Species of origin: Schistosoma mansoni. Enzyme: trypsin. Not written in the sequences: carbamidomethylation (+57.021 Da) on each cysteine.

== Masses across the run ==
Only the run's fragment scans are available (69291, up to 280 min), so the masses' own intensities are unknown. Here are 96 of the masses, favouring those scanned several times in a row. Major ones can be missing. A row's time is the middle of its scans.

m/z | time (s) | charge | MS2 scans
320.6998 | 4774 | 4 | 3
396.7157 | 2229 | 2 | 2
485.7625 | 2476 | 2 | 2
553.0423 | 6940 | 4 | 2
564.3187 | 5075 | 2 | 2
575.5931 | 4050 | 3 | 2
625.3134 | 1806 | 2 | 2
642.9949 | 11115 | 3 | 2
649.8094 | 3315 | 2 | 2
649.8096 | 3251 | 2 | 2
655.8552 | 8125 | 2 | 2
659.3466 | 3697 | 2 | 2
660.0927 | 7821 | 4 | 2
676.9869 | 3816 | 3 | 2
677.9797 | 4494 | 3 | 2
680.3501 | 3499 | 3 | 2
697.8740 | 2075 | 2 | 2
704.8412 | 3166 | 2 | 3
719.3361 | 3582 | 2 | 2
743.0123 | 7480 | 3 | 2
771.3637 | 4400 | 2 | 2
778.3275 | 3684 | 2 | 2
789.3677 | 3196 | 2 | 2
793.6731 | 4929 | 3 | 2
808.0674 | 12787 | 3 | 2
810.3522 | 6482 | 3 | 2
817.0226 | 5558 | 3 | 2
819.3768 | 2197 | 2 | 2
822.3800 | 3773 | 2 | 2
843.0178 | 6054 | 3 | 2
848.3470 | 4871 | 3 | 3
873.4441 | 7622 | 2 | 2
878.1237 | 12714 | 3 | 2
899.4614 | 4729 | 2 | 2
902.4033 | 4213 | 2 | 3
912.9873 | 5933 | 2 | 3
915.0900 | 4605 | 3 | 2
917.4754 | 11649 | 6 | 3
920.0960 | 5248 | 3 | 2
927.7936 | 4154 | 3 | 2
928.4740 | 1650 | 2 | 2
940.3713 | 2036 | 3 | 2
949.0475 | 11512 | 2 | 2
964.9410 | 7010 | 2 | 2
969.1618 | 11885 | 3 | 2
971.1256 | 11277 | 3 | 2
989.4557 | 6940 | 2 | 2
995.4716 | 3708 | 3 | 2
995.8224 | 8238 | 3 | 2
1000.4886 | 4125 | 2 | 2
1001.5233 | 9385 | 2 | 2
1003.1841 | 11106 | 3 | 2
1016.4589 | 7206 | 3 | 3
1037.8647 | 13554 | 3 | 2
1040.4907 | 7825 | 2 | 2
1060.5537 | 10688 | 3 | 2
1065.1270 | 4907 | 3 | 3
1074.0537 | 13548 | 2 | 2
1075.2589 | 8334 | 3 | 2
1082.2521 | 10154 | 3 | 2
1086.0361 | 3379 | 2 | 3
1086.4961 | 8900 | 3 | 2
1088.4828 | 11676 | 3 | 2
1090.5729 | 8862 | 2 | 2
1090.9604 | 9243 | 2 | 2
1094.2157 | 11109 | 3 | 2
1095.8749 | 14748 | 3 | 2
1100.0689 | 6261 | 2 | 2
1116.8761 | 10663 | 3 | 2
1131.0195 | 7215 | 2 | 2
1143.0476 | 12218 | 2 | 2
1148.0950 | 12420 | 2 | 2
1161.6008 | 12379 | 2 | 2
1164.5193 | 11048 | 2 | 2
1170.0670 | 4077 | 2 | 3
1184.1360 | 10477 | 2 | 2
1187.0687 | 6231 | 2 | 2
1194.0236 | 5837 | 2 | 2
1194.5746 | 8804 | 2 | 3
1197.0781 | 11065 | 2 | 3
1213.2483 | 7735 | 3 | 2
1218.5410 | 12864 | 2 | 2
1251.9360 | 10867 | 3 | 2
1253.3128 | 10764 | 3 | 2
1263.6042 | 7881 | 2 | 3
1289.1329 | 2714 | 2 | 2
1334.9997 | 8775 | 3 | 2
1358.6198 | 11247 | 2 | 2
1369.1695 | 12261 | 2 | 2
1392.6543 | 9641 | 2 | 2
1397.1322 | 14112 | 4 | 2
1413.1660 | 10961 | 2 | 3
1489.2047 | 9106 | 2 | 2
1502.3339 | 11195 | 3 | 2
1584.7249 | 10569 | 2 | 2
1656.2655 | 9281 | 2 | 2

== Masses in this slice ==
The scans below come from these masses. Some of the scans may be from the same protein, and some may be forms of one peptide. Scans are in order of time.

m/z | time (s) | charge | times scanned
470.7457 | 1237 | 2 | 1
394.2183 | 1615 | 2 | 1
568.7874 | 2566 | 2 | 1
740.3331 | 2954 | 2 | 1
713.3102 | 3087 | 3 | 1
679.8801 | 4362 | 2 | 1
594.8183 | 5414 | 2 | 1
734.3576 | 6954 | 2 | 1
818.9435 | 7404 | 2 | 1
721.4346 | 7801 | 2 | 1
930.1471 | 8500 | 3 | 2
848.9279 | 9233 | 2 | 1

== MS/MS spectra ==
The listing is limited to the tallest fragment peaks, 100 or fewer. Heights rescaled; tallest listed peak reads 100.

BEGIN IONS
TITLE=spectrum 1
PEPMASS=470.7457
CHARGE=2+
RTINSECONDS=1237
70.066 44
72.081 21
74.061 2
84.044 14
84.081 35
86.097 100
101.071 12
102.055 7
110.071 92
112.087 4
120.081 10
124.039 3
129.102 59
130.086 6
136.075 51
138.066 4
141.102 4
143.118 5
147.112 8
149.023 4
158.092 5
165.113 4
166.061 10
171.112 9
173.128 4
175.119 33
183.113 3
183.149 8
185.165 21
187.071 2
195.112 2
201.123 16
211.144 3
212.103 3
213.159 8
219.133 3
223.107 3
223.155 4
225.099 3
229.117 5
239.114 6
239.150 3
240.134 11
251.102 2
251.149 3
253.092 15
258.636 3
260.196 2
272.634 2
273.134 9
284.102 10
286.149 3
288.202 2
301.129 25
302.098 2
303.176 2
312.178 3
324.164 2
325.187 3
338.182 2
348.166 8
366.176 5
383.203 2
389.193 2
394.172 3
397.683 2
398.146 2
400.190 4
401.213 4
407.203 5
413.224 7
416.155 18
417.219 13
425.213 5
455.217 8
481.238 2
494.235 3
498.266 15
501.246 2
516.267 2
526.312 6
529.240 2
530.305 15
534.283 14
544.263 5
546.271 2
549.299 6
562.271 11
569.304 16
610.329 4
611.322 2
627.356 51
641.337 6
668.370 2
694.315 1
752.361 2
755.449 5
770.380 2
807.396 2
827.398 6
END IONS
Likeliest peptide: LGEDITHR
Confidence: firm
Source protein: Translation initiation factor eIF2B subunit gamma (A0A3Q0KV47)
Fragment annotation:
* 86.097 = immonium L/I
* 110.071 = immonium H
* 175.119 = y(1)
* 84.044 = immonium E-H2O
* 171.112 = b(2)
* 413.224 = y(3)
* 102.055 = immonium E
* 526.312 = y(4)
* 827.398 = y(7)
* 641.337 = y(5)
* 158.092 = y(1)-NH3
* 143.118 = a(2)
* 112.087 = immonium R-NH3
* 312.178 = y(2)
* 74.061 = immonium T
* 302.098 = int. GED
* 752.361 = y(6)-H2O
* 770.380 = y(6)

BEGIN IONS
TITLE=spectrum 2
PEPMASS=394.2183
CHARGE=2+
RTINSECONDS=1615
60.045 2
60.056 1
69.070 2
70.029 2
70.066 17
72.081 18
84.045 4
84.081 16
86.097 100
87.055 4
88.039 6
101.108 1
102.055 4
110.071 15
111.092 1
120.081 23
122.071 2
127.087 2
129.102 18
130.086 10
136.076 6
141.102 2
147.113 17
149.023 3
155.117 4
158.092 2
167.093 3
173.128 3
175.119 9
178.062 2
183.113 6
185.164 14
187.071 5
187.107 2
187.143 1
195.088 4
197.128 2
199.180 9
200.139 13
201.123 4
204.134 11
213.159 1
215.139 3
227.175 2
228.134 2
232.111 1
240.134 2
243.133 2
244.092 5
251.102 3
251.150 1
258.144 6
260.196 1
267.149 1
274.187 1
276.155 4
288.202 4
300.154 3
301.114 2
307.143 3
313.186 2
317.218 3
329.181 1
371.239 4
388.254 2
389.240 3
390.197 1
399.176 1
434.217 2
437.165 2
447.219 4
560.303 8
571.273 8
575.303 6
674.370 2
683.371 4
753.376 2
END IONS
Likeliest peptide: NLGDAIGK
Confidence: good
Source protein: Sortingnexin-related (A0A5K4EDT8)
Fragment annotation:
* 86.097 = immonium L/I
* 129.102 = y(1)-H2O
* 147.113 = y(1)
* 84.081 = immonium K-NH3
* 200.139 = a(2)
* 204.134 = y(2)
* 130.086 = y(1)-NH3
* 560.303 = y(6)
* 88.039 = immonium D
* 244.092 = int. GDA
* 87.055 = a(1)
* 317.218 = y(3)
* 300.154 = int. DAI
* 228.134 = b(2)
* 187.107 = y(2)-NH3
* 388.254 = y(4)
* 101.108 = immonium K

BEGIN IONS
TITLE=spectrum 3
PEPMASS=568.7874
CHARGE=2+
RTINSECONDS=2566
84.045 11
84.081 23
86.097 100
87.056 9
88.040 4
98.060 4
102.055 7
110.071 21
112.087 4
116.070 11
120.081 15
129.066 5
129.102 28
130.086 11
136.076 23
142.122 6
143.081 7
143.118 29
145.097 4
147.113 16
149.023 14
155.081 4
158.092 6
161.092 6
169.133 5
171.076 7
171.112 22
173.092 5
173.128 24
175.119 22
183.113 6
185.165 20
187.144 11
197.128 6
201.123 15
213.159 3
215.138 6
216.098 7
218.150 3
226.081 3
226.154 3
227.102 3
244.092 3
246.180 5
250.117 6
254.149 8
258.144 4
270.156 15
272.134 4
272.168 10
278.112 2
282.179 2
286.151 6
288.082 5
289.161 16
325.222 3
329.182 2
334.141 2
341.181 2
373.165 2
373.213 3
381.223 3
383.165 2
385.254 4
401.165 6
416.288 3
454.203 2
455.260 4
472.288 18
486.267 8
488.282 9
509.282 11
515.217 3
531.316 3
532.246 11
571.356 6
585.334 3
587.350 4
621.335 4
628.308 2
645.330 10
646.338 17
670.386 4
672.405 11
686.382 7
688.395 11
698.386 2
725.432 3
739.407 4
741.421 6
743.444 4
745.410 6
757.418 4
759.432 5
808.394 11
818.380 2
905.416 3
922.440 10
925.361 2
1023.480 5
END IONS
Likeliest peptide: LTNYLNENR
Confidence: firm
Source protein: Translation initiation factor eIF2B subunit gamma (A0A3Q0KV47)
Fragment annotation:
* 86.097 = immonium L/I
* 136.076 = immonium Y
* 175.119 = y(1)
* 289.161 = y(2)
* 808.394 = y(6)
* 532.246 = y(4)
* 187.144 = a(2)
* 84.045 = immonium E-H2O
* 645.330 = y(5)
* 922.440 = y(7)
* 87.056 = immonium N
* 102.055 = immonium E
* 215.138 = b(2)
* 197.128 = b(2)-H2O
* 158.092 = y(1)-NH3
* 1023.480 = y(8)
* 272.134 = y(2)-NH3
* 112.087 = immonium R-NH3
* 905.416 = y(7)-NH3
* 515.217 = y(4)-NH3
* 329.182 = b(3)
* 628.308 = y(5)-NH3

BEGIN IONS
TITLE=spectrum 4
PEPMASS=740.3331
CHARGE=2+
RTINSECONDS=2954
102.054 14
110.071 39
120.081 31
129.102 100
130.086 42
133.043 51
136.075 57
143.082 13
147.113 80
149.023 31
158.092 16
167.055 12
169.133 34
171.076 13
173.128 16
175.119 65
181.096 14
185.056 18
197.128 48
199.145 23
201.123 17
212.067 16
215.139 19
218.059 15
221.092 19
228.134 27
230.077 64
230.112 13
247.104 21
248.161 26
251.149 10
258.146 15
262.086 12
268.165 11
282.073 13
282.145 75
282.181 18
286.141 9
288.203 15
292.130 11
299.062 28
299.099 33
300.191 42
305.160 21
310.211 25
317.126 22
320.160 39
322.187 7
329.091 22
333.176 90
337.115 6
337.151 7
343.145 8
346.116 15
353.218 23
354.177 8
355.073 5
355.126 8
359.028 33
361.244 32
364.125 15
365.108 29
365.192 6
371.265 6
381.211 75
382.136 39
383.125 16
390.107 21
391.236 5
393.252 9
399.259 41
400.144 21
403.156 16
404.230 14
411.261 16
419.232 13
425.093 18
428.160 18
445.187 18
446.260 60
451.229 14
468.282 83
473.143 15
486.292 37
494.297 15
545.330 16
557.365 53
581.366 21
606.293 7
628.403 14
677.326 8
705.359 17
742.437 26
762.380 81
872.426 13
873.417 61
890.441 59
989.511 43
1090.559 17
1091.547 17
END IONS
Likeliest peptide: DNCTVQGCVIGEK
Confidence: firm
Source protein: Translation initiation factor eIF2B subunit gamma (A0A3Q0KV47)
Fragment annotation:
* 129.102 = y(1)-H2O
* 333.176 = y(3)
* 762.380 = y(7)
* 147.113 = y(1)
* 230.077 = b(2)
* 873.417 = y(8)-NH3
* 446.260 = y(4)
* 890.441 = y(8)
* 133.043 = immonium C(cam)
* 989.511 = y(9)
* 130.086 = y(1)-NH3
* 317.126 = int. GCV
* 390.107 = b(3)
* 445.187 = int. VQGC
* 1090.559 = y(10)
* 705.359 = y(6)
* 545.330 = y(5)
* 212.067 = b(2)-H2O
* 473.143 = b(4)-H2O
* 258.146 = y(2)-H2O
* 346.116 = int. QGC
* 102.054 = immonium E
* 872.426 = y(8)-H2O

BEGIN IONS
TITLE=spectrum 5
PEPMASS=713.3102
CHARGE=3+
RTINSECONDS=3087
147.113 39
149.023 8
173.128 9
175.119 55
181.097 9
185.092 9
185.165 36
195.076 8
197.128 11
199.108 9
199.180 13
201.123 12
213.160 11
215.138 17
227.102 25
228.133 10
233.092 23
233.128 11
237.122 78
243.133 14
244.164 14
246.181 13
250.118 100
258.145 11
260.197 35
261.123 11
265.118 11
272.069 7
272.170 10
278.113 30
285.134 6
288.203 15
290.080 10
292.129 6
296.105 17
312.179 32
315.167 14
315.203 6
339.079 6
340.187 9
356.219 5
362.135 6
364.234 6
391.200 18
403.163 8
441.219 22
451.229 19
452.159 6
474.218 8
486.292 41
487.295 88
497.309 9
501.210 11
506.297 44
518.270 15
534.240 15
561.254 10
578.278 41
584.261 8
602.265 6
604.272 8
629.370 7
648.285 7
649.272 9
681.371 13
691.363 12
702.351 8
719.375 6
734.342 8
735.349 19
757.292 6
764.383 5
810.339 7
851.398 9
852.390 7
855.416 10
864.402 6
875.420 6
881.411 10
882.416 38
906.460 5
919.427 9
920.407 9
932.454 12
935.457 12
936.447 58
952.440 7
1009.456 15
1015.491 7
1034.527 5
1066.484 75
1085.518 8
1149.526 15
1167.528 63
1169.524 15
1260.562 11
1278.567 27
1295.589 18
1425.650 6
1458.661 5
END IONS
Likeliest peptide: NYIECYQTGGTCIHEHR
Confidence: firm
Source protein: Translation initiation factor eIF2B subunit gamma (A0A3Q0KV47)
Fragment annotation:
* 250.118 = a(2)
* 1066.484 = y(9)
* 1167.528 = y(10)
* 175.119 = y(1)
* 578.278 = y(4)
* 312.179 = y(2)
* 278.113 = b(2)
* 1278.567 = y(11)-NH3
* 441.219 = y(3)
* 1295.589 = y(11)
* 391.200 = b(3)
* 1009.456 = y(8)
* 1149.526 = y(10)-H2O
* 691.363 = y(5)
* 561.254 = y(4)-NH3
* 851.398 = y(6)
* 403.163 = int. IEC
* 584.261 = y(10)++
* 952.440 = y(7)
* 452.159 = int. CYQ
* 1458.661 = y(12)

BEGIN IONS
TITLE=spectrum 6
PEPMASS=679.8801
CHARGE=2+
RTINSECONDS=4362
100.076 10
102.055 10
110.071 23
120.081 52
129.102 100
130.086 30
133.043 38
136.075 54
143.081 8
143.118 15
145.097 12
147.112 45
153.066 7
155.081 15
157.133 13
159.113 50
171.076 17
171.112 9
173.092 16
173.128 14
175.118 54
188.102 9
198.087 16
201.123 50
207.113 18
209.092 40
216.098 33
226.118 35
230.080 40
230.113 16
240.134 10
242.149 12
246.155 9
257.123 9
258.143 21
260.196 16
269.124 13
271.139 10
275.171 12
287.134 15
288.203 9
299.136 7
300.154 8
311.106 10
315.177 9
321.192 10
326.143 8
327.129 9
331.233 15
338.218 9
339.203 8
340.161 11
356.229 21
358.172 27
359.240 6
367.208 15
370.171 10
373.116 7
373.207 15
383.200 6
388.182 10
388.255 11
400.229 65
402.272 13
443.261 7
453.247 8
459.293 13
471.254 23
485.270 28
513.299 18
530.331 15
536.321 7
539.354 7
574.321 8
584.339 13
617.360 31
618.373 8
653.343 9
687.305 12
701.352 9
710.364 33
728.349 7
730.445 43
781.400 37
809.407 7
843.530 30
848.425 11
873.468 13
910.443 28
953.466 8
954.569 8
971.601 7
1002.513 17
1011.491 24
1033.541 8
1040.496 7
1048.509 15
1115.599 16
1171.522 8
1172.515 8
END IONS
Likeliest peptide: ATNTQLLSGAAAIK
Confidence: good
Source protein: Sortingnexin-related (A0A5K4EDT8)
Fragment annotation:
* 129.102 = y(1)-H2O
* 147.112 = y(1)
* 730.445 = y(8)
* 216.098 = int. SGA
* 617.360 = y(7)
* 843.530 = y(9)
* 130.086 = y(1)-NH3
* 258.143 = int. LSG
* 513.299 = y(6)-NH3
* 173.092 = b(2)
* 260.196 = y(2)
* 198.087 = int. SGA-H2O
* 155.081 = b(2)-H2O
* 331.233 = y(3)
* 530.331 = y(6)
* 287.134 = b(3)
* 269.124 = b(3)-H2O
* 402.272 = y(4)
* 145.097 = a(2)
* 271.139 = int. GAAA
* 370.171 = b(4)-H2O
* 240.134 = int. LSG-H2O
* 388.182 = b(4)
* 954.569 = y(10)-NH3
Probable co-eluting peptide: SVCTEAGMYAIR (2+), giving y(1) 175.118, y(2) 288.203, y(3) 359.240, y(5) 653.343, y(6) 710.364, y(7) 781.400, y(8) 910.443, y(9) 1011.491, y(10) 1171.522

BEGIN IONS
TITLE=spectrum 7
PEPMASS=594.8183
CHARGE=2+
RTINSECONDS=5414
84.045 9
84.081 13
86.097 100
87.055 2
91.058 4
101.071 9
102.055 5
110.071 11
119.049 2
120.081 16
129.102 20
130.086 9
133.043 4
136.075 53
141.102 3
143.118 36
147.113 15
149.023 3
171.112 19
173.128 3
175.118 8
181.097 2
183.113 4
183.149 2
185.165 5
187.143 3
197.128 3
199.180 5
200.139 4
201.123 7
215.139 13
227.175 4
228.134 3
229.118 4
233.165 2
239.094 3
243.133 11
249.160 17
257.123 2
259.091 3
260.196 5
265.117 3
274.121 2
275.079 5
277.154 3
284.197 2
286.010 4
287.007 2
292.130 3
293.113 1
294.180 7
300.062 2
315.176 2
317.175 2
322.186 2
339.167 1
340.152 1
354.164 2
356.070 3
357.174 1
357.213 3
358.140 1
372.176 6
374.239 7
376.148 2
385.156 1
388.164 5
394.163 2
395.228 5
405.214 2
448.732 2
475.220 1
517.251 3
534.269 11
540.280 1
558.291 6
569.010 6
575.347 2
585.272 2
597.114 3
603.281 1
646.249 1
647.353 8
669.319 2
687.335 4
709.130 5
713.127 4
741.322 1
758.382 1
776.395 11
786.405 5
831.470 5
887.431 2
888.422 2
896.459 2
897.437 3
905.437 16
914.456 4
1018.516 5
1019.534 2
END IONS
Likeliest peptide: AVIEELCNLK
Confidence: firm
Source protein: Translation initiation factor eIF2B subunit gamma (A0A3Q0KV47)
Fragment annotation:
* 86.097 = immonium L/I
* 143.118 = a(2)
* 129.102 = y(1)-H2O
* 171.112 = b(2)
* 905.437 = y(7)
* 147.113 = y(1)
* 84.081 = immonium K-NH3
* 776.395 = y(6)
* 534.269 = y(4)
* 84.045 = immonium E-H2O
* 130.086 = y(1)-NH3
* 647.353 = y(5)
* 374.239 = y(3)
* 372.176 = int. IEE
* 395.228 = b(4)-H2O
* 102.055 = immonium E
* 388.164 = int. LCN
* 1018.516 = y(8)
* 260.196 = y(2)
* 133.043 = immonium C(cam)
* 357.213 = y(3)-NH3
* 284.197 = b(3)
* 354.164 = int. IEE-H2O
* 887.431 = y(7)-H2O
* 87.055 = immonium N
* 758.382 = y(6)-H2O
Probable co-eluting peptide: LYQVEYTFK (2+), giving b(2) 277.154, y(2) 294.180, b(3) 405.214, y(4) 558.291, y(5) 687.335, y(6) 786.405, b(7) 897.437, y(7) 914.456

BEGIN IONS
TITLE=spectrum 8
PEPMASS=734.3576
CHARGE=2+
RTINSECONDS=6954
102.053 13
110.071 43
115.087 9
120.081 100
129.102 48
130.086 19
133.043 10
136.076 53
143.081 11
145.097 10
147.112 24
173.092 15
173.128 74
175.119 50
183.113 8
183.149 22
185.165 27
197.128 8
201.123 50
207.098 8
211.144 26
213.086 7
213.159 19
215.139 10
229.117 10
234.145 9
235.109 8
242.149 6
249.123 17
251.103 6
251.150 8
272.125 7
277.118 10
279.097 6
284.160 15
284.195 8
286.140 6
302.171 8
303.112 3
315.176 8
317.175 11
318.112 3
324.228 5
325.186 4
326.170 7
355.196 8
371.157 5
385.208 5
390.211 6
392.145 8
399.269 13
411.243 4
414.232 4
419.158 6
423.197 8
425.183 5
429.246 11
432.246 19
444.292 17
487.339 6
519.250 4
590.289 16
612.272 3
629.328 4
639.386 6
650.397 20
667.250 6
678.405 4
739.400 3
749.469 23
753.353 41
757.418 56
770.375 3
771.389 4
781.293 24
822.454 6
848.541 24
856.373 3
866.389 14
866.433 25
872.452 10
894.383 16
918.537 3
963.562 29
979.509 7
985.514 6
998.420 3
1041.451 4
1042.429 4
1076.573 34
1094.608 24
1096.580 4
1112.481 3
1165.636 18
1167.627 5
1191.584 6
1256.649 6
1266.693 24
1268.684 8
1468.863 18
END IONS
Likeliest peptide: FEDPLIYAETNR
Confidence: firm
Source protein: Translation initiation factor eIF2B subunit gamma (A0A3Q0KV47)
Fragment annotation:
* 120.081 = immonium F
* 136.076 = immonium Y
* 175.119 = y(1)
* 753.353 = y(6)
* 1076.573 = y(9)
* 866.433 = y(7)
* 249.123 = a(2)
* 590.289 = y(5)
* 277.118 = b(2)
* 392.145 = b(3)
* 326.170 = int. DPL
* 979.509 = y(8)
* 390.211 = y(3)
* 1191.584 = y(10)
* 324.228 = int. PLI
* 519.250 = y(4)

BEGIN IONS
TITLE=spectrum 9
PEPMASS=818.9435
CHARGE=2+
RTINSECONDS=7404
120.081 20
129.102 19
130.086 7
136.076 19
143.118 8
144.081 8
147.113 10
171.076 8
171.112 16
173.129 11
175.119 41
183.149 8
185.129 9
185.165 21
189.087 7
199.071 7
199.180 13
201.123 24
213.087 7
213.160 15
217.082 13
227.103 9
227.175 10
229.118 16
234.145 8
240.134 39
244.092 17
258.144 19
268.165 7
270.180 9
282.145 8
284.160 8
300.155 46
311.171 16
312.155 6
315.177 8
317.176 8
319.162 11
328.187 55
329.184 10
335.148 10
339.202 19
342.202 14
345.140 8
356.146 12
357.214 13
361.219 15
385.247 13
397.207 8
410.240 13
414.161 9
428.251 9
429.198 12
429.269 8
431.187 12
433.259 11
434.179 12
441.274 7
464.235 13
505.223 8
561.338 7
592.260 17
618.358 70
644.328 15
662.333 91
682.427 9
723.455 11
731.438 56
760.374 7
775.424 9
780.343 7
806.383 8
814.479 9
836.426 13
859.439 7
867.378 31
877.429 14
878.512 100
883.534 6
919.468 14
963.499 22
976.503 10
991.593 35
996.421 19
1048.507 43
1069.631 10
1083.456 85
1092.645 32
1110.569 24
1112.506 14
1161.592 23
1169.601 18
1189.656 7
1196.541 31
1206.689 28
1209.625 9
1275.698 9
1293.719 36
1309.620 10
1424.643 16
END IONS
Likeliest peptide: ASVVAVFSTLPTTESK
Confidence: good
Source protein: Translation initiation factor eIF2B subunit gamma (A0A3Q0KV47)
Fragment annotation:
* 662.333 = y(6)
* 240.134 = b(3)-H2O
* 1110.569 = y(10)
* 963.499 = y(9)
* 120.081 = immonium F
* 339.202 = b(4)-H2O
* 258.144 = b(3)
* 129.102 = y(1)-H2O
* 644.328 = y(6)-H2O
* 357.214 = b(4)
* 410.240 = b(5)-H2O
* 464.235 = y(4)
* 147.113 = y(1)
* 1209.625 = y(11)
* 428.251 = b(5)
* 775.424 = y(7)
* 234.145 = y(2)
* 130.086 = y(1)-NH3
* 859.439 = y(8)-NH3

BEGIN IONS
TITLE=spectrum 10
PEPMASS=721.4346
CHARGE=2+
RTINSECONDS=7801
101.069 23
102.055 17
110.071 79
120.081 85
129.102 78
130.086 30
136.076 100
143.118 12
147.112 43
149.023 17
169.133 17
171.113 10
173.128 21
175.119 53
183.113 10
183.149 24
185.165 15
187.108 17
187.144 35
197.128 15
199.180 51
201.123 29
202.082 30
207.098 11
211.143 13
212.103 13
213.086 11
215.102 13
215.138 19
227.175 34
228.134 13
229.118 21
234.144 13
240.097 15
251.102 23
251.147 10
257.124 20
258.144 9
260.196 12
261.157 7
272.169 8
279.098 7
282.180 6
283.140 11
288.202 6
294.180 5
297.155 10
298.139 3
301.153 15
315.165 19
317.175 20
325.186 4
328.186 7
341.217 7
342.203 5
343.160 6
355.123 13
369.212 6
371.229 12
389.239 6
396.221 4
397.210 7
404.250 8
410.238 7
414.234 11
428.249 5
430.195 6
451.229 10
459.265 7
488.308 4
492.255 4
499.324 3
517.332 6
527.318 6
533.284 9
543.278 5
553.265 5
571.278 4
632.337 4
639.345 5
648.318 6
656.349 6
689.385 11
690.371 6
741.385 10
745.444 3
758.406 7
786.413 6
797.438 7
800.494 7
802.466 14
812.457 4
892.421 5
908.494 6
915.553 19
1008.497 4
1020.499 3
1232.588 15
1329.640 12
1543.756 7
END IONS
Likeliest peptide: ILNSVLLSNVEIK
Confidence: firm
Source protein: Translation initiation factor eIF2B subunit gamma (A0A3Q0KV47)
Fragment annotation:
* 129.102 = y(1)-H2O
* 199.180 = a(2)
* 147.112 = y(1)
* 227.175 = b(2)
* 130.086 = y(1)-NH3
* 915.553 = y(8)
* 102.055 = immonium E
* 802.466 = y(7)
* 371.229 = y(3)-H2O
* 260.196 = y(2)
* 689.385 = y(6)
* 410.238 = b(4)-H2O
* 341.217 = b(3)
* 389.239 = y(3)
* 527.318 = b(5)
* 428.249 = b(4)
* 488.308 = y(4)
* 499.324 = a(5)

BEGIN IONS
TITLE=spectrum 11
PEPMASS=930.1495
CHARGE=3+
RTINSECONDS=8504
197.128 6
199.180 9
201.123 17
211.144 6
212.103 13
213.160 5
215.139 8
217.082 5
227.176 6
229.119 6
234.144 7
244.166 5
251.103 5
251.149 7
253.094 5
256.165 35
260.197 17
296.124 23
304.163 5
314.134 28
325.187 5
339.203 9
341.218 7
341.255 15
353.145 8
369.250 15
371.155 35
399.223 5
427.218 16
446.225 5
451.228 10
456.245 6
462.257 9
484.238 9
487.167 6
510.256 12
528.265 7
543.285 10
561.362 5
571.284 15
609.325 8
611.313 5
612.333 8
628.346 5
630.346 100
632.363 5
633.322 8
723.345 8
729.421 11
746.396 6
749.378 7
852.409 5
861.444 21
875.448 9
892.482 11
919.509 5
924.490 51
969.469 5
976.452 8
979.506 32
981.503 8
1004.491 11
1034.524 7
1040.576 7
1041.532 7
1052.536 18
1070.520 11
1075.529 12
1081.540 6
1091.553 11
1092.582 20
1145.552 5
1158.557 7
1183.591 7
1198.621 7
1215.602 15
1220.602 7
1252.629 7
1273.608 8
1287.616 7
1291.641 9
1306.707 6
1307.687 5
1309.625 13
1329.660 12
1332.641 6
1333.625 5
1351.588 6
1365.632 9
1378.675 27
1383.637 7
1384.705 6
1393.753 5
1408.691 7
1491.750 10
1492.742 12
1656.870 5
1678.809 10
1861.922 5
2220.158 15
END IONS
Likeliest peptide: SIPSELTVTTNDHSTLISYVPASDIK
Confidence: good
Source protein: Translation initiation factor eIF2B subunit gamma (A0A3Q0KV47)
Fragment annotation:
* 630.346 = y(6)
* 371.155 = int. PASD
* 979.506 = y(9)
* 314.134 = int. PSE
* 1378.675 = b(13)-NH3
* 296.124 = int. PSE-H2O
* 1092.582 = y(10)
* 260.197 = y(2)
* 201.123 = b(2)
* 427.218 = int. IPSE
* 729.421 = y(7)
* 892.482 = y(8)
* 1678.809 = b(16)-H2O
* 875.448 = y(8)-NH3
* 462.257 = y(4)
* 484.238 = int. PASDI
* 612.333 = y(6)-H2O
* 609.325 = b(6)-H2O
* 981.503 = y(18)++
* 528.265 = int. PSELT
* 1198.621 = b(23)-H2O++
* 1081.540 = y(20)++
* 1306.707 = y(12)
* 1393.753 = y(13)

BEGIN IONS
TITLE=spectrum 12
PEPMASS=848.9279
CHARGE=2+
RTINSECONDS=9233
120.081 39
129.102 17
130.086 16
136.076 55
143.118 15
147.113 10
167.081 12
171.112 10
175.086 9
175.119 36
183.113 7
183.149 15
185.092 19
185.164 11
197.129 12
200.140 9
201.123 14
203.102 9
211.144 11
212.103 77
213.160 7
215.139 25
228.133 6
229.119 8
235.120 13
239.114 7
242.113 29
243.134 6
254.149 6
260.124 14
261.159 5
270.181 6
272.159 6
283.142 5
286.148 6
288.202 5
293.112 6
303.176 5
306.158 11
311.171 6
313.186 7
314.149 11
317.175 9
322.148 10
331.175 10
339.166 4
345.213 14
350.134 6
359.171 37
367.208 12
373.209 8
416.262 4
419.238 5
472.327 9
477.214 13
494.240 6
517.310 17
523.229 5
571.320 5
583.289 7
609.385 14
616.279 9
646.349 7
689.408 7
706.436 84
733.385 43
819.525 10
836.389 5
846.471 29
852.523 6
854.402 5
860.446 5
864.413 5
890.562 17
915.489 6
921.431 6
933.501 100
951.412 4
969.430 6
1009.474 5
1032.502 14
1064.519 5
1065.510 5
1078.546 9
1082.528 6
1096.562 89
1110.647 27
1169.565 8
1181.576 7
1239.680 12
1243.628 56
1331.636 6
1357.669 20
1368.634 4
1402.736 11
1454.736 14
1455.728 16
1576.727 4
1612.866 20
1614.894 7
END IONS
Likeliest peptide: ELPNFYSLSETLQR
Confidence: firm
Source protein: Translation initiation factor eIF2B subunit gamma (A0A3Q0KV47)
Fragment annotation:
* 933.501 = y(8)
* 1096.562 = y(9)
* 1243.628 = y(10)
* 136.076 = immonium Y
* 733.385 = y(6)
* 120.081 = immonium F
* 359.171 = int. PNF
* 175.119 = y(1)
* 846.471 = y(7)
* 215.139 = a(2)
* 1357.669 = y(11)
* 517.310 = y(4)
* 1455.728 = y(12) isotope
* 1454.736 = y(12)
* 1078.546 = y(9)-H2O
* 646.349 = y(5)
* 583.289 = b(5)-H2O
* 286.148 = y(2)-NH3
* 915.489 = y(8)-H2O
* 243.134 = b(2)
* 303.176 = y(2)
* 416.262 = y(3)

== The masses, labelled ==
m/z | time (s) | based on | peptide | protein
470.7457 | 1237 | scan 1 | LGEDITHR | Translation initiation factor eIF2B subunit gamma (A0A3Q0KV47)
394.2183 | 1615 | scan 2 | NLGDAIGK | Sortingnexin-related (A0A5K4EDT8)
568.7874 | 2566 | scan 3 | LTNYLNENR | Translation initiation factor eIF2B subunit gamma (A0A3Q0KV47)
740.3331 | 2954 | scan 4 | DNCTVQGCVIGEK | Translation initiation factor eIF2B subunit gamma (A0A3Q0KV47)
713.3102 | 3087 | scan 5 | NYIECYQTGGTCIHEHR | Translation initiation factor eIF2B subunit gamma (A0A3Q0KV47)
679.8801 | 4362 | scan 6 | ATNTQLLSGAAAIK | Sortingnexin-related (A0A5K4EDT8)
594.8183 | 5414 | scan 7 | AVIEELCNLK | Translation initiation factor eIF2B subunit gamma (A0A3Q0KV47)
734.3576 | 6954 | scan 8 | FEDPLIYAETNR | Translation initiation factor eIF2B subunit gamma (A0A3Q0KV47)
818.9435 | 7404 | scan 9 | ASVVAVFSTLPTTESK | Translation initiation factor eIF2B subunit gamma (A0A3Q0KV47)
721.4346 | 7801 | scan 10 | ILNSVLLSNVEIK | Translation initiation factor eIF2B subunit gamma (A0A3Q0KV47)
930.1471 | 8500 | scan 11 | SIPSELTVTTNDHSTLISYVPASDIK | Translation initiation factor eIF2B subunit gamma (A0A3Q0KV47)
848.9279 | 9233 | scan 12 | ELPNFYSLSETLQR | Translation initiation factor eIF2B subunit gamma (A0A3Q0KV47)

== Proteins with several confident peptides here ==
- Scans 1, 3, 4, 5, 7, 8, 9, 10, 11 and 12: 10 peptides of Translation initiation factor eIF2B subunit gamma (A0A3Q0KV47). These scans cover residues 61-69, 82-95, 131-146, 150-175, 215-222, 256-272, 280-291 and 342-377 of its 408 residues.
- Scans 2 and 6: 2 peptides of Sortingnexin-related (A0A5K4EDT8). These scans cover residues 184-197 and 201-208 of its 440 residues.